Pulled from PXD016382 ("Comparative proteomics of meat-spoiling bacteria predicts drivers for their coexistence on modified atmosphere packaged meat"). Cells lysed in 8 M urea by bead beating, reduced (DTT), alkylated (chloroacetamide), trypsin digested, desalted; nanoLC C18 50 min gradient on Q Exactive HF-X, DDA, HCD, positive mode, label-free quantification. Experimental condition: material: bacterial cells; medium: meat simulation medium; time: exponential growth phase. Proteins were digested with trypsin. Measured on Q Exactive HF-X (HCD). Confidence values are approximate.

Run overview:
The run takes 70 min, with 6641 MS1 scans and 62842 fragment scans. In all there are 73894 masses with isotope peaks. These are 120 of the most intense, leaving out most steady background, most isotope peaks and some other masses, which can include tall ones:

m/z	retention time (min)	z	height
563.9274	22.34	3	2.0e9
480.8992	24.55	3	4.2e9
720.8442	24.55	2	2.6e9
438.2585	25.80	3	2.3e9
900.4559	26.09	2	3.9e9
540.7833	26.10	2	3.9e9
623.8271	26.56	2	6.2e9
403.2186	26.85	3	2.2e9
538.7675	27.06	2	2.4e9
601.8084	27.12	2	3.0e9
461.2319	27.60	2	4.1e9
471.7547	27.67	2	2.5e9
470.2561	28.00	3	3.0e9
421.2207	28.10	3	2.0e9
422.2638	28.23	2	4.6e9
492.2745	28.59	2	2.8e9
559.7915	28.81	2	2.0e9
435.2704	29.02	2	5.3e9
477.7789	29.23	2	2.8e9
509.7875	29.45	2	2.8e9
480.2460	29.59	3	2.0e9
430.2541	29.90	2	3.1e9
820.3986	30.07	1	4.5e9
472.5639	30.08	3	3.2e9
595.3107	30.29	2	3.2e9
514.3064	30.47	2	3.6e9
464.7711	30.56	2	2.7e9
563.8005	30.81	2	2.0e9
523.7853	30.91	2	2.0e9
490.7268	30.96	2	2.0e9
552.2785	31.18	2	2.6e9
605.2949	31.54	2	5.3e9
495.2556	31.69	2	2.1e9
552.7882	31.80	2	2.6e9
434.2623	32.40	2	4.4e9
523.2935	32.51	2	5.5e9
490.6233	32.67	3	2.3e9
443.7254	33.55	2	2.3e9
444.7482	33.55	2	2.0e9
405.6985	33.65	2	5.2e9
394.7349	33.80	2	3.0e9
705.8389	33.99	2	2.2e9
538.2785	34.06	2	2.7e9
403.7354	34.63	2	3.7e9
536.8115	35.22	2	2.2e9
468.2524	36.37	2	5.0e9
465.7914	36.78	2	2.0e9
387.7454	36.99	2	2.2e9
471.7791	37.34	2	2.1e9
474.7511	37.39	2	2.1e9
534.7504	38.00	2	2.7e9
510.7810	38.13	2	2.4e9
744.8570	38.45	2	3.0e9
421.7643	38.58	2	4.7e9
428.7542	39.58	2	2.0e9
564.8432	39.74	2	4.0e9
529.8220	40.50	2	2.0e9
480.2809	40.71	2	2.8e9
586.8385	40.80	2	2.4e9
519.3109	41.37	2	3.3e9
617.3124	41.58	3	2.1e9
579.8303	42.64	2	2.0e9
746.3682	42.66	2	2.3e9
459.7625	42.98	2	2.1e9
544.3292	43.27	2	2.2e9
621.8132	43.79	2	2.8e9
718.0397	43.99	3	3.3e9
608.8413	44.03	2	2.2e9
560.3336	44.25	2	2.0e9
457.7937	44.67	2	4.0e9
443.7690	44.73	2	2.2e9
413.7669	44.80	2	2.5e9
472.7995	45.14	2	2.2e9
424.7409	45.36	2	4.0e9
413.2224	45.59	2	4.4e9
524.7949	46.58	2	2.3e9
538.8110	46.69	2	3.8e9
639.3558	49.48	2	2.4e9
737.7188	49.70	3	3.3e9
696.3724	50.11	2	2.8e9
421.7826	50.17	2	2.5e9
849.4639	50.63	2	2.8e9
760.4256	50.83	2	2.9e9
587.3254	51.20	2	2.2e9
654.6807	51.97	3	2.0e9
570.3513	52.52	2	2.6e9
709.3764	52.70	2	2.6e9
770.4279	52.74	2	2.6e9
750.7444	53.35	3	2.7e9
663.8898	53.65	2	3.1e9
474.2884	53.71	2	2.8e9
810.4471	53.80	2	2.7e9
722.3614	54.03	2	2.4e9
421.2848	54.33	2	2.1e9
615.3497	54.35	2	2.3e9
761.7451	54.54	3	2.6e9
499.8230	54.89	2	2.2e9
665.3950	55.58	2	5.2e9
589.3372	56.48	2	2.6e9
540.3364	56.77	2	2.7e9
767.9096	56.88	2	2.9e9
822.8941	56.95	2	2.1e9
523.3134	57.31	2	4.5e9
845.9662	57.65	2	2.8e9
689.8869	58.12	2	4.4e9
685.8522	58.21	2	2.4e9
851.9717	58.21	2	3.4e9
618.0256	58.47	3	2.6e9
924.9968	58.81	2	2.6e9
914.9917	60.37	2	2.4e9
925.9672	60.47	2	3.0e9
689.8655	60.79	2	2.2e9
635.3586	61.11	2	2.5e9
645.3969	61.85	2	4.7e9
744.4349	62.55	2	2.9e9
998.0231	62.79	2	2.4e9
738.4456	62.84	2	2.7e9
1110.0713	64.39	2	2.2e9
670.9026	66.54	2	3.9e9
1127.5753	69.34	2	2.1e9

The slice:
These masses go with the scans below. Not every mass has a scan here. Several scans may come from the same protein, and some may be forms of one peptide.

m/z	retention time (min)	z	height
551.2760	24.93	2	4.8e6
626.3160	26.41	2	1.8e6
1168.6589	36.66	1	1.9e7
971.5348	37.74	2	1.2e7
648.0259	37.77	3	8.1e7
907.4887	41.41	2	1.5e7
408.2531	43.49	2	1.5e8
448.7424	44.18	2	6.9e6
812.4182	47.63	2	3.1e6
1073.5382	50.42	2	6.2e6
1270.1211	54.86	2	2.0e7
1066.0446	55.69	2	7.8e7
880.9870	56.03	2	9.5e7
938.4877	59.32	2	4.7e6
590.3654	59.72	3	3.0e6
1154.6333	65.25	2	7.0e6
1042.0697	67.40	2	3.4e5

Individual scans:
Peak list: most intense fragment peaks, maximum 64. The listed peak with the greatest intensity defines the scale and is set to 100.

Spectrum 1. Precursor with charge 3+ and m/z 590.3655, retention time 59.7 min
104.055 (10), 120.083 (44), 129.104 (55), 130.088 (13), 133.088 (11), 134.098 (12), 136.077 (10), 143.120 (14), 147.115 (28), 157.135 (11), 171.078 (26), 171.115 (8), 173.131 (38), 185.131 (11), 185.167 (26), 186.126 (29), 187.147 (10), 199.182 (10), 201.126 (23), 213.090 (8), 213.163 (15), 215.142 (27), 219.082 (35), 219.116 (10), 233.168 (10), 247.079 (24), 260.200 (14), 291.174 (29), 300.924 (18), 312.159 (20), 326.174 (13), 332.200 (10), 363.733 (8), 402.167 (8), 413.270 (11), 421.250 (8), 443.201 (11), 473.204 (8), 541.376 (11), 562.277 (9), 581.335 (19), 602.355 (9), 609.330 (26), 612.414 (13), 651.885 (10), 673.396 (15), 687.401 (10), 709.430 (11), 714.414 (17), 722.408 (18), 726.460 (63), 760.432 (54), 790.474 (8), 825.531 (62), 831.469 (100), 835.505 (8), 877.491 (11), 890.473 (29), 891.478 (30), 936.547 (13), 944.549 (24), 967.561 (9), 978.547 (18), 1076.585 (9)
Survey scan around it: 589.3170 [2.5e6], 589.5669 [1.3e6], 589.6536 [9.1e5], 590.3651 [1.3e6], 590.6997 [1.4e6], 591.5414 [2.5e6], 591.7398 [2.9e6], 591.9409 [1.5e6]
Ions assigned: y1 +K 147.115, y5 602.355, y6 +A 673.396, y7 +S 760.432, y8 +A 831.469, y9 +I 944.549, b5 541.376, b6 +A 612.414, b7 +N 726.460, b7 2+ 363.733, b8 +V 825.531, b8 2+ 413.270, y1-H2O 129.104, y1-NH3 130.088, b7-NH3 709.430, internal SANE 402.167
Potential peptides:
1) KVLSLANVIASANEIVK: almost certain
Source protein: Phosphoenolpyruvate hydrolase family protein (RAK27_02800, A0AAW9JSN6)

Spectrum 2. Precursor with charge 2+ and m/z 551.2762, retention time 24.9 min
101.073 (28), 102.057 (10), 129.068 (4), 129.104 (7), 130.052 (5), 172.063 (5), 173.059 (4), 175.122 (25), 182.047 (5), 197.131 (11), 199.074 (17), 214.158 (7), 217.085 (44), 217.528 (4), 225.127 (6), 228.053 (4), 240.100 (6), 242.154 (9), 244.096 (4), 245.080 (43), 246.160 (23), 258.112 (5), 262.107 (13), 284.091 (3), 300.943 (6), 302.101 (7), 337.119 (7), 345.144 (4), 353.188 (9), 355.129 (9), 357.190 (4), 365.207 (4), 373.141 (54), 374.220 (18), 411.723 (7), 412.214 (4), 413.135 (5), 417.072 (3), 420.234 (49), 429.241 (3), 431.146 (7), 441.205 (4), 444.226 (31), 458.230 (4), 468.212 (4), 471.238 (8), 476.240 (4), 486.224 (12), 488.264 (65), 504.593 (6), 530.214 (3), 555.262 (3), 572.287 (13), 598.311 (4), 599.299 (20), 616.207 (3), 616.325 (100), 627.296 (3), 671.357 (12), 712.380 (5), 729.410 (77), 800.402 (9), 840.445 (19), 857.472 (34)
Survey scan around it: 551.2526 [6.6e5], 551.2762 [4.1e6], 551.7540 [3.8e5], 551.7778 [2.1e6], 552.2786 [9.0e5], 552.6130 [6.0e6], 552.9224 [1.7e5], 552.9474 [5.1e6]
Ions assigned: y1 +R 175.122, y2 +A 246.160, y3 +Q 374.220, y4 +N 488.264, y5 +Q 616.325, y6 +L 729.410, y6 2+ 365.207, y7 +Q 857.472, y7 2+ 429.241, b2 +N(+0.98)E 245.080, b3 +Q 373.141, b4 +L 486.224, y3-NH3 357.190, y4-NH3 471.238, y5-NH3 599.299, y6-NH3 712.380, y7-NH3 840.445, b2-NH3 228.053, b3-H2O 355.129, b4-H2O 468.212, a2 217.085, a3 345.144, a4 458.230, internal QL-CO 214.158, internal EQ-H2O 240.100, internal QL 242.154, internal EQ 258.112, Imm-Q 101.073, Imm-E 102.057
Potential peptides:
1) N(+0.98)EQLQNQAR: almost certain
Source protein: NlpC/P60 family protein (RAK27_06755, A0AAW9JUT5)

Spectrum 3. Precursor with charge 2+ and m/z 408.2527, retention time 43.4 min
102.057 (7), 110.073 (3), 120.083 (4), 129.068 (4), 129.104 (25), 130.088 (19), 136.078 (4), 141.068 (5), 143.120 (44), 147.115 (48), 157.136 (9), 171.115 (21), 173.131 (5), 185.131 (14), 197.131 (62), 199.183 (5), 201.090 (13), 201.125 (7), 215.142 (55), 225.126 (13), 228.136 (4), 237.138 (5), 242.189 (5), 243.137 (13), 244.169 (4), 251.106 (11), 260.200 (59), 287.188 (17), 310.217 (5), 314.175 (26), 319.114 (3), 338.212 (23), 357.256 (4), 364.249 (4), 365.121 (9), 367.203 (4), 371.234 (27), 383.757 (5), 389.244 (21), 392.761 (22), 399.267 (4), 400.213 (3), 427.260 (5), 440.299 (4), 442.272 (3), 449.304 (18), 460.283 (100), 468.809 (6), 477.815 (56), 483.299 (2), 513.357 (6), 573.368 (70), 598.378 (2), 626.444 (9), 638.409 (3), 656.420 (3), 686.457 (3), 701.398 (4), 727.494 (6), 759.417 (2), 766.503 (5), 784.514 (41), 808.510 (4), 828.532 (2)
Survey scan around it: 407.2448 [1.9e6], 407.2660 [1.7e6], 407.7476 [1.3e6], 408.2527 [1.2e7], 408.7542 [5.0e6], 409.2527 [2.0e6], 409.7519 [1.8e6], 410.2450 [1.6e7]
Ions assigned: y1 +K 147.115, y2 +I 260.200, y3 +E 389.244, y4 +A 460.283, y5 +L 573.368, y5 2+ 287.188, y6 +L 686.457, b2 +EL 243.137, b4 +LA 427.260, y1-H2O 129.104, y1-NH3 130.088, y2-H2O 242.189, y3-H2O 371.234, y4-H2O 442.272, b2-H2O 225.126, b3-H2O 338.212, a1 102.057, a2 215.142, a4 399.267, internal LA-CO 157.136, internal LA 185.131, internal AE 201.090, internal LAE 314.175
Potential peptides:
1) ELLAEIK: more likely than not
2) EILAEIK: less likely
Mass alone cannot separate the I and L versions.
Source protein: NlpC/P60 family protein (RAK27_06755, A0AAW9JUT5)

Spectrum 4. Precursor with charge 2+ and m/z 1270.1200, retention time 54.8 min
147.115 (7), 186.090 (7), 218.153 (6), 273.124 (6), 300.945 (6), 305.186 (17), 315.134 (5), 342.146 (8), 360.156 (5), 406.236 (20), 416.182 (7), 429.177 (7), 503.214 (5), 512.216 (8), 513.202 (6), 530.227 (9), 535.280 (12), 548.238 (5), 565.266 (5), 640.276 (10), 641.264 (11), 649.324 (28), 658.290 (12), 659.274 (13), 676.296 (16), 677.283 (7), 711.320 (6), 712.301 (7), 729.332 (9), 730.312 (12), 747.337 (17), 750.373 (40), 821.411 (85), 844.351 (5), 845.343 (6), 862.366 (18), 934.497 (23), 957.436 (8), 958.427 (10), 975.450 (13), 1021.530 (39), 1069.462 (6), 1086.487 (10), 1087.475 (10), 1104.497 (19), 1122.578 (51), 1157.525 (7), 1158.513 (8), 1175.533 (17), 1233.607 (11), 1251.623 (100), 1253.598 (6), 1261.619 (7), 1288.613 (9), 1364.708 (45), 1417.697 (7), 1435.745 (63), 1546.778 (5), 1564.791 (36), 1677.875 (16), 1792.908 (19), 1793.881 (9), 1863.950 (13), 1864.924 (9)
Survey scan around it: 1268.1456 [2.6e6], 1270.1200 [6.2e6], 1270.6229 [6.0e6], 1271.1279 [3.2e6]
Ions assigned: y1 +K 147.115, y2 +A 218.153, y3 +S 305.186, y4 +T 406.236, y5 +E 535.280, y6 +N 649.324, y7 +T 750.373, y8 +A 821.411, y9 +I 934.497, y10 +S 1021.530, y11 +T 1122.578, y12 +E 1251.623, y13 +I 1364.708, y14 +A 1435.745, y15 +E 1564.791, y16 +L 1677.875, y17 +D 1792.908, y18 +A 1863.950, b2 +AN 186.090, b3 +S 273.124, b4 +S 360.156, b6 +ST 548.238, b7 +Q 676.296, b8 +A 747.337, b9 +D 862.366, b10 +L 975.450, b11 +E 1104.497, b12 +A 1175.533, b13 +I 1288.613, y12-H2O 1233.607, y15-H2O 1546.778, b4-H2O 342.146, b5-H2O 429.177, b6-H2O 530.227, b7-H2O 658.290, b7-NH3 659.274, b8-H2O 729.332, b8-NH3 730.312, b9-H2O 844.351, b9-NH3 845.343, b10-H2O 957.436, b10-NH3 958.427, b11-H2O 1086.487, b11-NH3 1087.475, b12-H2O 1157.525, b12-NH3 1158.513, internal QAD 315.134, internal TQAD 416.182
Potential peptides:
1) ANSSSTQADLEAIETSIATNETSAK: almost certain
Source protein: NlpC/P60 family protein (RAK27_06755, A0AAW9JUT5)

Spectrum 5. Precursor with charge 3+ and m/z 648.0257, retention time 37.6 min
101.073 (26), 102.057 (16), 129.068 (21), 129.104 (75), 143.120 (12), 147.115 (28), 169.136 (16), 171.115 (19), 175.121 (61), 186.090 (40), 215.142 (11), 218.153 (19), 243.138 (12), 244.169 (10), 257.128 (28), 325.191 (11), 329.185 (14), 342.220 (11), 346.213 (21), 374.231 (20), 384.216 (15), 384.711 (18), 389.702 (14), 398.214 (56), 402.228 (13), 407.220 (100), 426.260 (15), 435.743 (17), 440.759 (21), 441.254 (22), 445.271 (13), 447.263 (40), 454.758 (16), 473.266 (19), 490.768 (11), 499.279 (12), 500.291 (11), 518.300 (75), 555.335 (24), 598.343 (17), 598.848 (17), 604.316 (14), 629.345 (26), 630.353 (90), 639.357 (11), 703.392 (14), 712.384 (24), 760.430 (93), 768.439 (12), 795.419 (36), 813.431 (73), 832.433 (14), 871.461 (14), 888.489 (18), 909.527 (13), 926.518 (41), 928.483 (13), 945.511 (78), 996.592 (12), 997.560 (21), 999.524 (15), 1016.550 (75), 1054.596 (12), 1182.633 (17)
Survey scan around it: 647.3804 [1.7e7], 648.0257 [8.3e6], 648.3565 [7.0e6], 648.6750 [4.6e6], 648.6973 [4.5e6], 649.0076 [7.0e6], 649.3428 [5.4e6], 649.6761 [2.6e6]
Ions assigned: y1 +K 147.115, y2 +A 218.153, y3 +Q 346.213, y4 +T 447.263, y5 +A 518.300, y7 +LE 760.430, y8 +Q 888.489, y9 +G 945.511, y10 +A 1016.550, b3 +KVN 342.220, b5 +QQ 598.343, b6 +N 712.384, b7 +T 813.431, b7 2+ 407.220, b8 +L 926.518, b9 +A 997.560, b9 2+ 499.279, b11 +GQ 1182.633, y1-H2O 129.104, y3-NH3 329.185, y5-H2O 500.291, y8-NH3 871.461, y8-H2O 2+ 435.743, y9-NH3 928.483, y10-NH3 999.524, b3-NH3 325.191, b7-H2O 795.419, b7-H2O 2+ 398.214, b8-H2O 2+ 454.758, b9-NH3 2+ 490.768, b12-H2O 2+ 639.357, internal AG 129.068, internal GQ 186.090, internal TL 215.142, internal LE 243.138, internal QQ 257.128, Imm-Q 101.073, Imm-E 102.057
Potential peptides:
1) KVNQQNTLAGQLEATQAK: almost certain
Source protein: NlpC/P60 family protein (RAK27_06755, A0AAW9JUT5)

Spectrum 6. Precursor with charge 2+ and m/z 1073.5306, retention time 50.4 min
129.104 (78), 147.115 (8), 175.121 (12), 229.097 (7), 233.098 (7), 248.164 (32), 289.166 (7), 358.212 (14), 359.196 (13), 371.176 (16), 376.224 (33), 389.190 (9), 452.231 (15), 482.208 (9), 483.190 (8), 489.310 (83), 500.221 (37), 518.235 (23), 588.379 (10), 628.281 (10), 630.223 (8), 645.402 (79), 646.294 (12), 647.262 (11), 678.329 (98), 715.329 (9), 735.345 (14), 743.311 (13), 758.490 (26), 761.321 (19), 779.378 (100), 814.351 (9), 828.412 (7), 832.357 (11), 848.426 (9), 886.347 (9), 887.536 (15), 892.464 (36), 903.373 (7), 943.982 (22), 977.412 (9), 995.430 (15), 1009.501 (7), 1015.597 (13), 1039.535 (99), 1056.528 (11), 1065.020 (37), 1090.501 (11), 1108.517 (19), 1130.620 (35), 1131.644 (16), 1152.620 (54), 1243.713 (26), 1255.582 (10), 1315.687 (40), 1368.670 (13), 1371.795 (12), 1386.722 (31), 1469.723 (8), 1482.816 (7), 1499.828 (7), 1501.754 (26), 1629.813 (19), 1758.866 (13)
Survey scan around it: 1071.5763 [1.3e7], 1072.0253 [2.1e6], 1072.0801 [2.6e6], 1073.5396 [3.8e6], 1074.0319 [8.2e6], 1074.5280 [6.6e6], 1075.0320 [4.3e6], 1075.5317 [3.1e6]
Ions assigned: y1 +K 147.115, y2 +T 248.164, y3 +Q 376.224, y4 +L 489.310, y5 +V 588.379, y6 +G 645.402, y7 +I 758.490, y8 +E 887.536, y9 +Q 1015.597, y10 +D 1130.620, y11 +L 1243.713, y13 +QQ 1499.828, b4 371.176, b5 +E 500.221, b8 +M(+15.99)QQ 903.373, y1-H2O 129.104, y3-H2O 358.212, y3-NH3 359.196, y15-NH3 1758.866, b5-H2O 482.208, b5-NH3 483.190, b6-NH3 630.223, b8-NH3 886.347, parent-NH3 2+ 1065.020
Potential peptides:
1) AANNEM(+15.99)QQLDQEIGVLQTK: highly likely
Source protein: NlpC/P60 family protein (RAK27_06755, A0AAW9JUT5)

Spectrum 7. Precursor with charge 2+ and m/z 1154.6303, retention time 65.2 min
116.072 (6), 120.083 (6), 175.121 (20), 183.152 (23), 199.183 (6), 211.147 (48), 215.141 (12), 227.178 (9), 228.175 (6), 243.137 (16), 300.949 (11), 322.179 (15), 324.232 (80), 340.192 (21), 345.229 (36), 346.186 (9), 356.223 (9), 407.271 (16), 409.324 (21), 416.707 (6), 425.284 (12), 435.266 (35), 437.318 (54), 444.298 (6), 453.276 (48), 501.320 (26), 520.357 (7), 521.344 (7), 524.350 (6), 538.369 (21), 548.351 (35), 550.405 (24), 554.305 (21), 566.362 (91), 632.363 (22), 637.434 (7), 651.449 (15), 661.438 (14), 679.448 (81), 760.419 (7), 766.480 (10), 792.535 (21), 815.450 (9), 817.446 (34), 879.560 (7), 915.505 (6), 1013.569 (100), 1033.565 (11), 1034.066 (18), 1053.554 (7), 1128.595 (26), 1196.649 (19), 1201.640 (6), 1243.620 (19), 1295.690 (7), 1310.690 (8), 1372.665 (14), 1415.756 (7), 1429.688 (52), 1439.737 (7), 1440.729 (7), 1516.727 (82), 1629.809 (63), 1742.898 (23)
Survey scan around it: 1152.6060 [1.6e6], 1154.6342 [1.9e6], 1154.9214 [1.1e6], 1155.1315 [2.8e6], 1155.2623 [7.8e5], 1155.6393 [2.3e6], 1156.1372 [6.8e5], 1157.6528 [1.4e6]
Ions assigned: y1 +R 175.121, y3 +GI 345.229, y4 +V 444.298, y5 +G 501.320, y6 +M 632.363, y7 +Q 760.419, y8 +G 817.446, y10 +PV 1013.569, y11 +D 1128.595, y12 +D 1243.620, y13 +E 1372.665, y14 +G 1429.688, y15 +S 1516.727, y16 +I 1629.809, y17 +I 1742.898, y20 2+ +PLL 1033.565, b2 +EL 243.137, b3 +P 340.192, b4 +L 453.276, b5 +L 566.362, b6 +I 679.448, b7 +I 792.535, b8 +S 879.560, b12 1295.690, b3-H2O 322.179, b4-H2O 435.266, b5-H2O 548.351, b6-H2O 661.438, a2 215.141, a4 425.284, a5 538.369, a6 651.449, internal LP-CO 183.152, internal LL-CO 199.183, internal LP 211.147, internal LL 227.178, internal LPL 324.232, internal LPLL 437.318, internal PLLII 550.405, internal PLLIIS 637.434, y20 2+ 13C 1034.066
Potential peptides:
1) ELPLLIISGEDDPVGQMGVGIR: almost certain
Source protein: Alpha/beta fold hydrolase (RAK27_14350, A0AAW9K6L1)

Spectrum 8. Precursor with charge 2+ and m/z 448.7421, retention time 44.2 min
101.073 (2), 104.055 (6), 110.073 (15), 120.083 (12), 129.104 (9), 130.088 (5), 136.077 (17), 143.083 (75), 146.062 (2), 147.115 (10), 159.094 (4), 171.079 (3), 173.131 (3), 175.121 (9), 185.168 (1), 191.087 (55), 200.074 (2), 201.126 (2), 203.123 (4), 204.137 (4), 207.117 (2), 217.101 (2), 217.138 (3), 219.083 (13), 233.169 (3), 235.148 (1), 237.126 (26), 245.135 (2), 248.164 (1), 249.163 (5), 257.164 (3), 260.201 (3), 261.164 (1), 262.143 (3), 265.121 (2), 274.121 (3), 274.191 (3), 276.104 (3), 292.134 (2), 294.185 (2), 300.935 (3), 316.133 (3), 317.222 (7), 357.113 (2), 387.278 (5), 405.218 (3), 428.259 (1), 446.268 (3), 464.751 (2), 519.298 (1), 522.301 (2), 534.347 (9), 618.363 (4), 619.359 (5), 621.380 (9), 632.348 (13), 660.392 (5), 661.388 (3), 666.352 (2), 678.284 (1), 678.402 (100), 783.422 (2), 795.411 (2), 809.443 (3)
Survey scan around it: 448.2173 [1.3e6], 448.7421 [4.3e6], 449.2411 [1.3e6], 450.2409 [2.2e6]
Ions assigned: y1 +R 175.121, y2 +V 274.191, y3 +I 387.278, y4 +F 534.347, y5 +S 621.380, y6 +G 678.402, y7 +M 809.443, b2 +SM 219.083, b3 +G 276.104, y2-NH3 257.164, y6-H2O 660.392, a2 191.087, internal FI-CO 233.169, internal FI 261.164, internal GSF-H2O 274.121, internal GSF 292.134, internal GSFI 405.218, Imm-M 104.055, Imm-F 120.083
Potential peptides:
1) SMGSFIVR: almost certain
Source protein: Alpha/beta fold hydrolase (RAK27_14350, A0AAW9K6L1)

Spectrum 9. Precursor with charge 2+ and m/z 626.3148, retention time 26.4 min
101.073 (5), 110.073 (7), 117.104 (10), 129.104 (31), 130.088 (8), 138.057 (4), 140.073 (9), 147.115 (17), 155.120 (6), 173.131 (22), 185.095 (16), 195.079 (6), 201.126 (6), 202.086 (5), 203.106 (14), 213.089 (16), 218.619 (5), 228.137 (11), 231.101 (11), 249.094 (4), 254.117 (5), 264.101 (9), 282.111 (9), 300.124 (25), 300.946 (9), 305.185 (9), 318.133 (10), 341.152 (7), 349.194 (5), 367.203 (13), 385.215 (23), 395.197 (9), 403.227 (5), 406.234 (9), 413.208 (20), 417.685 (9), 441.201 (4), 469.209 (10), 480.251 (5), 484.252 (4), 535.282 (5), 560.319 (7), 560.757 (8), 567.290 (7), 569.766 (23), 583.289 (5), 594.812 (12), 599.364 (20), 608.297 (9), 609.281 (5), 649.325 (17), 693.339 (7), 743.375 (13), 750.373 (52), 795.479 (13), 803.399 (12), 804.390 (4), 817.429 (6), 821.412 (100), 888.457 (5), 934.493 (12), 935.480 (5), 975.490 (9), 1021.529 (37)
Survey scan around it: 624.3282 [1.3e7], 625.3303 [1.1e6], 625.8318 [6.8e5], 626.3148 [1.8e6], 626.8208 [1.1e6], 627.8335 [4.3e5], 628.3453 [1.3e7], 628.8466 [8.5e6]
Relative to scan 4, the neutral mass is about 1287.61 Da lighter. Recurring here: that scan's y3, y4, y5, y6, y7, y8, y9 and y10.
Ions assigned: y1 +K 147.115, y3 +SA 305.185, y4 +T 406.234, y5 +E 535.282, y6 +N 649.325, y7 +T 750.373, y8 +A 821.412, y9 +I 934.493, y10 +S 1021.529, b2 +ET 231.101, b3 +S 318.133, y1-H2O 129.104, y1-NH3 130.088, y2-NH3 201.126, y8-H2O 803.399, y8-NH3 804.390, b2-H2O 213.089, b3-H2O 300.124, b4-H2O 413.208, b5-H2O 484.252, a2 203.106
Potential peptides:
1) ETSIATNETSAK: almost certain
Source protein: NlpC/P60 family protein (RAK27_06755, A0AAW9JUT5)

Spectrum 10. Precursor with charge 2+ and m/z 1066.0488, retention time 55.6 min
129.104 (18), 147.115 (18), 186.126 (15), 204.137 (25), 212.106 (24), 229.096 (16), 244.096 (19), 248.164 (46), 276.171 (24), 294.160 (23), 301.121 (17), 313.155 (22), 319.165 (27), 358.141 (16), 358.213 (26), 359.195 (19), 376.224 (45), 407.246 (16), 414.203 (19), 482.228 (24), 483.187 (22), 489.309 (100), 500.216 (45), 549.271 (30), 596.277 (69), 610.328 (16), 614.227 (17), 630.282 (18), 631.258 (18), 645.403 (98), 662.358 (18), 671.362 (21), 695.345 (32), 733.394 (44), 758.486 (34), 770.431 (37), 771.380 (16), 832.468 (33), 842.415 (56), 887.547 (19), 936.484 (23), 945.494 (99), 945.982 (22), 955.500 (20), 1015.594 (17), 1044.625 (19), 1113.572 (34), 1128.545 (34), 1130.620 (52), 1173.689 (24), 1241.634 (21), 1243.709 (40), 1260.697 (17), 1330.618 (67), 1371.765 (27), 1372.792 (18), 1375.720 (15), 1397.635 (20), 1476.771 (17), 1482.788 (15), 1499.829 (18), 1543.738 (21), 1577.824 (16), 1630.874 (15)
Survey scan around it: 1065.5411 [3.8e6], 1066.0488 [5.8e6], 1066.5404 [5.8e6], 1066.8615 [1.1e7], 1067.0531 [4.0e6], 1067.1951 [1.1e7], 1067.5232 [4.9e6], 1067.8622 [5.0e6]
Ions assigned: y1 +K 147.115, y2 +T 248.164, y3 +Q 376.224, y4 +L 489.309, y6 +GV 645.403, y7 +I 758.486, y9 +QE 1015.594, y10 +D 1130.620, y11 +L 1243.709, y12 +Q 1371.765, y13 +Q 1499.829, y14 +M 1630.874, b5 500.216, b6 +M 631.258, y1-H2O 129.104, y3-H2O 358.213, y3-NH3 359.195, y13-NH3 1482.788, b5-NH3 483.187, b6-NH3 614.227, internal NNE 358.141
Potential peptides:
1) AANNEMQQLDQEIGVLQTK at M+1: almost certain
Source protein: NlpC/P60 family protein (RAK27_06755, A0AAW9JUT5)

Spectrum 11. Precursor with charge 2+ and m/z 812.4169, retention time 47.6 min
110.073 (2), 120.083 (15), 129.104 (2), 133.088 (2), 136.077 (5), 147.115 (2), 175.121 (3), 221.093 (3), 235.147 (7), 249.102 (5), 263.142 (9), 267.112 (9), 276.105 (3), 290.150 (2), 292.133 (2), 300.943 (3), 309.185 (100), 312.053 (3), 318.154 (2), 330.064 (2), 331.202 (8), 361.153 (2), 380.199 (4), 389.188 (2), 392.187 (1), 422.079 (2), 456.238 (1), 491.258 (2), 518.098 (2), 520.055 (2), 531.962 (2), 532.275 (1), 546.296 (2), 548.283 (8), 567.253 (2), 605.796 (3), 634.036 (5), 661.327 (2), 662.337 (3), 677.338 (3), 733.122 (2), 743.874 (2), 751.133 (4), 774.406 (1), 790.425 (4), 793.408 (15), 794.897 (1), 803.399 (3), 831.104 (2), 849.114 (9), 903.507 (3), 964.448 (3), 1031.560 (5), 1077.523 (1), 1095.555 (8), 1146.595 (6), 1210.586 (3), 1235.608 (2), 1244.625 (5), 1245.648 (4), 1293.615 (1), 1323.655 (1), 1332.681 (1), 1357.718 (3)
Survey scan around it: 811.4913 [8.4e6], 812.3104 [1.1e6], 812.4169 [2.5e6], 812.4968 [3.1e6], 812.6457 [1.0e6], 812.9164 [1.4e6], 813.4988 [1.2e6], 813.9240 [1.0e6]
Ions assigned: y1 +K 147.115, y6 546.296, y7 +M 677.338, y8 +I 790.425, y9 +I 903.507, y11 +GA 1031.560, y12 +D 1146.595, y13 +V 1245.648, y14 +S 1332.681, b2 +YG 221.093, b3 +A 292.133, b14 1323.655, y1-H2O 129.104, b4-H2O 361.153, parent-H2O 2+ 803.399, Imm-Y 136.077
Potential peptides:
1) YGASVDGAIIMGTSGPK: highly likely
Source protein: Alpha/beta fold hydrolase (RAK27_14350, A0AAW9K6L1)

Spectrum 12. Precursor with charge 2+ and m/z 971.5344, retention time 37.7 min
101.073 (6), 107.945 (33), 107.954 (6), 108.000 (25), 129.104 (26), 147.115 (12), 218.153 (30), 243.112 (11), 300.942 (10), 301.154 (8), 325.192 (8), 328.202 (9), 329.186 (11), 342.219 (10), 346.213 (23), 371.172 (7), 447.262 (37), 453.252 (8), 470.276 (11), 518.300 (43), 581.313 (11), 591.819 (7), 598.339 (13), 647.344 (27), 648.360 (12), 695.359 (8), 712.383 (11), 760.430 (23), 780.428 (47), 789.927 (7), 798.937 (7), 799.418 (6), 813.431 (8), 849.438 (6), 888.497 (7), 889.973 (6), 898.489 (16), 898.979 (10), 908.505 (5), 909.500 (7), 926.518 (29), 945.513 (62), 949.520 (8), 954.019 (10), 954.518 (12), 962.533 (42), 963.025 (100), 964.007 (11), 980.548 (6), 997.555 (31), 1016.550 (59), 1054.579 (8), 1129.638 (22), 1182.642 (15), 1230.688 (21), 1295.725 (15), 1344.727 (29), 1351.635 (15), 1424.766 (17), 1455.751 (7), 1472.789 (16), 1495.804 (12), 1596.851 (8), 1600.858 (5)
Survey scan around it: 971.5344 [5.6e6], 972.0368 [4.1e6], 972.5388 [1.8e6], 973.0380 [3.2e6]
Same neutral mass as scan 5, at another charge and at about the same time. Recurring here: that scan's y2, y3, y4, y5, y7, y8, y9 and y10.
Ions assigned: y1 +K 147.115, y2 +A 218.153, y3 +Q 346.213, y4 +T 447.262, y5 +A 518.300, y6 +E 647.344, y7 +L 760.430, y8 +Q 888.497, y9 +G 945.513, y10 +A 1016.550, y11 +L 1129.638, y12 +T 1230.688, y13 +N 1344.727, y14 +Q 1472.789, y15 +Q 1600.858, b3 +KVN 342.219, b4 +Q 470.276, b5 +Q 598.339, b6 +N 712.383, b7 +T 813.431, b8 +L 926.518, b9 +A 997.555, b10 +G 1054.579, b11 +Q 1182.642, b11 2+ 591.819, b12 +L 1295.725, b12 2+ 648.360, b13 +E 1424.766, b14 +A 1495.804, b15 +T 1596.851, b15 2+ 798.937, y1-H2O 129.104, y3-H2O 328.202, y3-NH3 329.186, y14-NH3 1455.751, y16-NH3 2+ 849.438, y17-NH3 2+ 898.979, b3-NH3 325.192, b4-NH3 453.252, b5-NH3 581.313, b6-NH3 695.359, b8-H2O 908.505, b15-H2O 2+ 789.927, b17-NH3 2+ 889.973, parent-H2O 2+ 962.533, parent-NH3 2+ 963.025, internal NQ 243.112, internal ATQ 301.154, internal NQQ 371.172, Imm-Q 101.073
Potential peptides:
1) KVNQQNTLAGQLEATQAK: almost certain
Source protein: NlpC/P60 family protein (RAK27_06755, A0AAW9JUT5)

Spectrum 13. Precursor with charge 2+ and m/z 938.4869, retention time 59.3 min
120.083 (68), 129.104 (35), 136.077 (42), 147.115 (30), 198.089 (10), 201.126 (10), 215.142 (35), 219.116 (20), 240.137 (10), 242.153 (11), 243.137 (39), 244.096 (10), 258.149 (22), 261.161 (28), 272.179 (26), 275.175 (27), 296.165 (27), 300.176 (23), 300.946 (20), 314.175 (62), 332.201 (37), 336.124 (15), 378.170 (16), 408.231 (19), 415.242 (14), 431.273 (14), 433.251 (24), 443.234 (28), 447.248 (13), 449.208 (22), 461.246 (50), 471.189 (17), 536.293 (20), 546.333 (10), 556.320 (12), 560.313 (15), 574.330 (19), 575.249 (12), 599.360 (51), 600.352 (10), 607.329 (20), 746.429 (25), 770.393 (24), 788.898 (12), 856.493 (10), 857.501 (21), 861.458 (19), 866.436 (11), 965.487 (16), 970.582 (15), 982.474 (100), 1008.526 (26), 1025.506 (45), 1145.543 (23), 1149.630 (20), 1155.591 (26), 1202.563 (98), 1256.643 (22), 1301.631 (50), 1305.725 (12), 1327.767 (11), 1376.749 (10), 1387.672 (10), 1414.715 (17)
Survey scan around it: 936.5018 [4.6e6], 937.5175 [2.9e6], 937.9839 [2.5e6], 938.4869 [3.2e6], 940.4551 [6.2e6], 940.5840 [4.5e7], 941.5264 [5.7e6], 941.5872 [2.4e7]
Ions assigned: y1 +K 147.115, y2 +N 261.161, y3 +F 408.231, y4 +Q 536.293, y5 +A 607.329, y6 +Y 770.393, y8 +PD 982.474, y9 +Y 1145.543, y10 +G 1202.563, y11 +V 1301.631, y12 +L 1414.715, b2 +EI 243.137, b3 +A 314.175, b4 +F 461.246, b5 +L 574.330, y1-H2O 129.104, b3-H2O 296.165, b4-H2O 443.234, b5-H2O 556.320, a2 215.142, a4 433.251, a5 546.333, internal AF 219.116, internal IAF 332.201, internal AFLV 431.273, Imm-F 120.083, Imm-Y 136.077
Potential peptides:
1) EIAFLVGYPDYAQFNK at M+1: almost certain
Source protein: Phosphoenolpyruvate hydrolase family protein (RAK27_02800, A0AAW9JSN6)

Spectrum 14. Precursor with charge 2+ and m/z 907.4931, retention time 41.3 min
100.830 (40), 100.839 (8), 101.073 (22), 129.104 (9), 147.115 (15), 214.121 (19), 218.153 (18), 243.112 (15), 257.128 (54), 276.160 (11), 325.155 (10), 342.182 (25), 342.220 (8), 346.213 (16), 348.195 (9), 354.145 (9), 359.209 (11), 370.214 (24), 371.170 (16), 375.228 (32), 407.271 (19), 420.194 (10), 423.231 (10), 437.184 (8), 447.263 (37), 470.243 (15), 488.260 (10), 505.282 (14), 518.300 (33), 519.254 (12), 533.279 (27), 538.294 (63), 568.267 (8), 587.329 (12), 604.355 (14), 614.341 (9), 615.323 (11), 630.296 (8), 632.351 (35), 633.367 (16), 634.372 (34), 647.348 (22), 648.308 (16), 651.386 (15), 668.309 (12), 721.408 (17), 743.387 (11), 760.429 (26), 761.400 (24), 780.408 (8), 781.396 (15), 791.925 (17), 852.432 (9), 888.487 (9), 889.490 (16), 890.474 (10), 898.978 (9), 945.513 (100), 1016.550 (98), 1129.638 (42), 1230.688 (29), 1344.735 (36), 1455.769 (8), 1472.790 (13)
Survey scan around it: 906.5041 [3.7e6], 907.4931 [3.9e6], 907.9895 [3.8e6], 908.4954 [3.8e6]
Compared with scan 12, the neutral mass is about 128.08 Da lighter. The peaks in common include that scan's y7, y8, y9, y10, y11, y12, y13 and y14.
Ions assigned: y1 +K 147.115, y2 +A 218.153, y3 +Q 346.213, y4 +T 447.263, y5 +A 518.300, y6 +E 647.348, y7 +L 760.429, y8 +Q 888.487, y9 +G 945.513, y10 +A 1016.550, y11 +L 1129.638, y12 +T 1230.688, y13 +N 1344.735, y14 +Q 1472.790, b2 +VN 214.121, b3 +Q 342.182, b4 +Q 470.243, y1-H2O 129.104, y14-NH3 1455.769, y15-H2O 2+ 791.925, b3-NH3 325.155, b6-NH3 668.309, b7-H2O 780.408, b7-NH3 781.396, b8-NH3 852.432, parent-NH3 2+ 898.978, internal NQ 243.112, internal QQ 257.128, internal LAGQ 370.214, internal NQQ 371.170, Imm-Q 101.073
Potential peptides:
1) VNQQNTLAGQLEATQAK: highly likely
Source protein: NlpC/P60 family protein (RAK27_06755, A0AAW9JUT5)

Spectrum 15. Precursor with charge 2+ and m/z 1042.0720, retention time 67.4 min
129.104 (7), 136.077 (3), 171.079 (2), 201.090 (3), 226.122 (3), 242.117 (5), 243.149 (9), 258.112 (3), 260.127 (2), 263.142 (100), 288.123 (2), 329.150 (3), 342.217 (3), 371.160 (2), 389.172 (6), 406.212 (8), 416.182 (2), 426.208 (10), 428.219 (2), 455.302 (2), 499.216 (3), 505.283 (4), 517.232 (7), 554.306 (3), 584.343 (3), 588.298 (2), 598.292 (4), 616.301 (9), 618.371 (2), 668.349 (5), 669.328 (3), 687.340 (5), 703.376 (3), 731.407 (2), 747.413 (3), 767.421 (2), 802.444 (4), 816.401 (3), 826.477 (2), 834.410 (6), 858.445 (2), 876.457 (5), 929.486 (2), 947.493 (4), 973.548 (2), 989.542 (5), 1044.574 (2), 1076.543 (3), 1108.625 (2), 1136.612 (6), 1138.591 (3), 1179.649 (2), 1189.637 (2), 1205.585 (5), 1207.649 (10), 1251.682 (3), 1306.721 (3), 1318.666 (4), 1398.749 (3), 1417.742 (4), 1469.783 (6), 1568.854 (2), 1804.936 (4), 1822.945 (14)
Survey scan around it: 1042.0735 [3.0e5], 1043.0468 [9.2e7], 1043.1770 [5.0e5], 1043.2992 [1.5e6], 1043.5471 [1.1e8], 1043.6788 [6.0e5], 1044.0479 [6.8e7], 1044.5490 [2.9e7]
Ions assigned: -
Potential peptides: no reliable match

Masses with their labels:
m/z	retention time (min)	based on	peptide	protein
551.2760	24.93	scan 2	N(+0.98)EQLQNQAR	NlpC/P60 family protein (A0AAW9JUT5)
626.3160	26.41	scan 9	ETSIATNETSAK	NlpC/P60 family protein (A0AAW9JUT5)
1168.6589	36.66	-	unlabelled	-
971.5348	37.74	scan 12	KVNQQNTLAGQLEATQAK	NlpC/P60 family protein (A0AAW9JUT5)
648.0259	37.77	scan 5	KVNQQNTLAGQLEATQAK	NlpC/P60 family protein (A0AAW9JUT5)
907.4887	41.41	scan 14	VNQQNTLAGQLEATQAK	NlpC/P60 family protein (A0AAW9JUT5)
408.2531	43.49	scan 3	ELLAEIK (I or L uncertain)	NlpC/P60 family protein (A0AAW9JUT5)
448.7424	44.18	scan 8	SMGSFIVR	Alpha/beta fold hydrolase (A0AAW9K6L1)
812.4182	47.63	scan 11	YGASVDGAIIMGTSGPK	Alpha/beta fold hydrolase (A0AAW9K6L1)
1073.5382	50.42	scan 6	AANNEM(+15.99)QQLDQEIGVLQTK	NlpC/P60 family protein (A0AAW9JUT5)
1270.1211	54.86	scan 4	ANSSSTQADLEAIETSIATNETSAK	NlpC/P60 family protein (A0AAW9JUT5)
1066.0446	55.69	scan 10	AANNEMQQLDQEIGVLQTK at M+1	NlpC/P60 family protein (A0AAW9JUT5)
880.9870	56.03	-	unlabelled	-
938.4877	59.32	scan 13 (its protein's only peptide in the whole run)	EIAFLVGYPDYAQFNK at M+1	Phosphoenolpyruvate hydrolase family protein (A0AAW9JSN6) (rests on one peptide)
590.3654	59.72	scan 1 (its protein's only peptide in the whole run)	KVLSLANVIASANEIVK	Phosphoenolpyruvate hydrolase family protein (A0AAW9JSN6) (rests on one peptide)
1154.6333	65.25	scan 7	ELPLLIISGEDDPVGQMGVGIR	Alpha/beta fold hydrolase (A0AAW9K6L1)
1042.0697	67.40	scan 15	unlabelled	-

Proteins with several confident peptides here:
- Scans 1 and 13: 2 peptides of Phosphoenolpyruvate hydrolase family protein (RAK27_02800, A0AAW9JSN6). These scans cover residues 194-210 and 364-379 of its 399 residues.
- Scans 2, 3, 4, 5, 6, 9, 10, 12 and 14: 7 peptides of NlpC/P60 family protein (RAK27_06755, A0AAW9JUT5). These scans cover residues 46-96, 101-109 and 171-188 of its 439 residues.
- Scans 7, 8 and 11: 3 peptides of Alpha/beta fold hydrolase (RAK27_14350, A0AAW9K6L1). These scans cover residues 87-94, 100-116 and 210-231 of its 278 residues.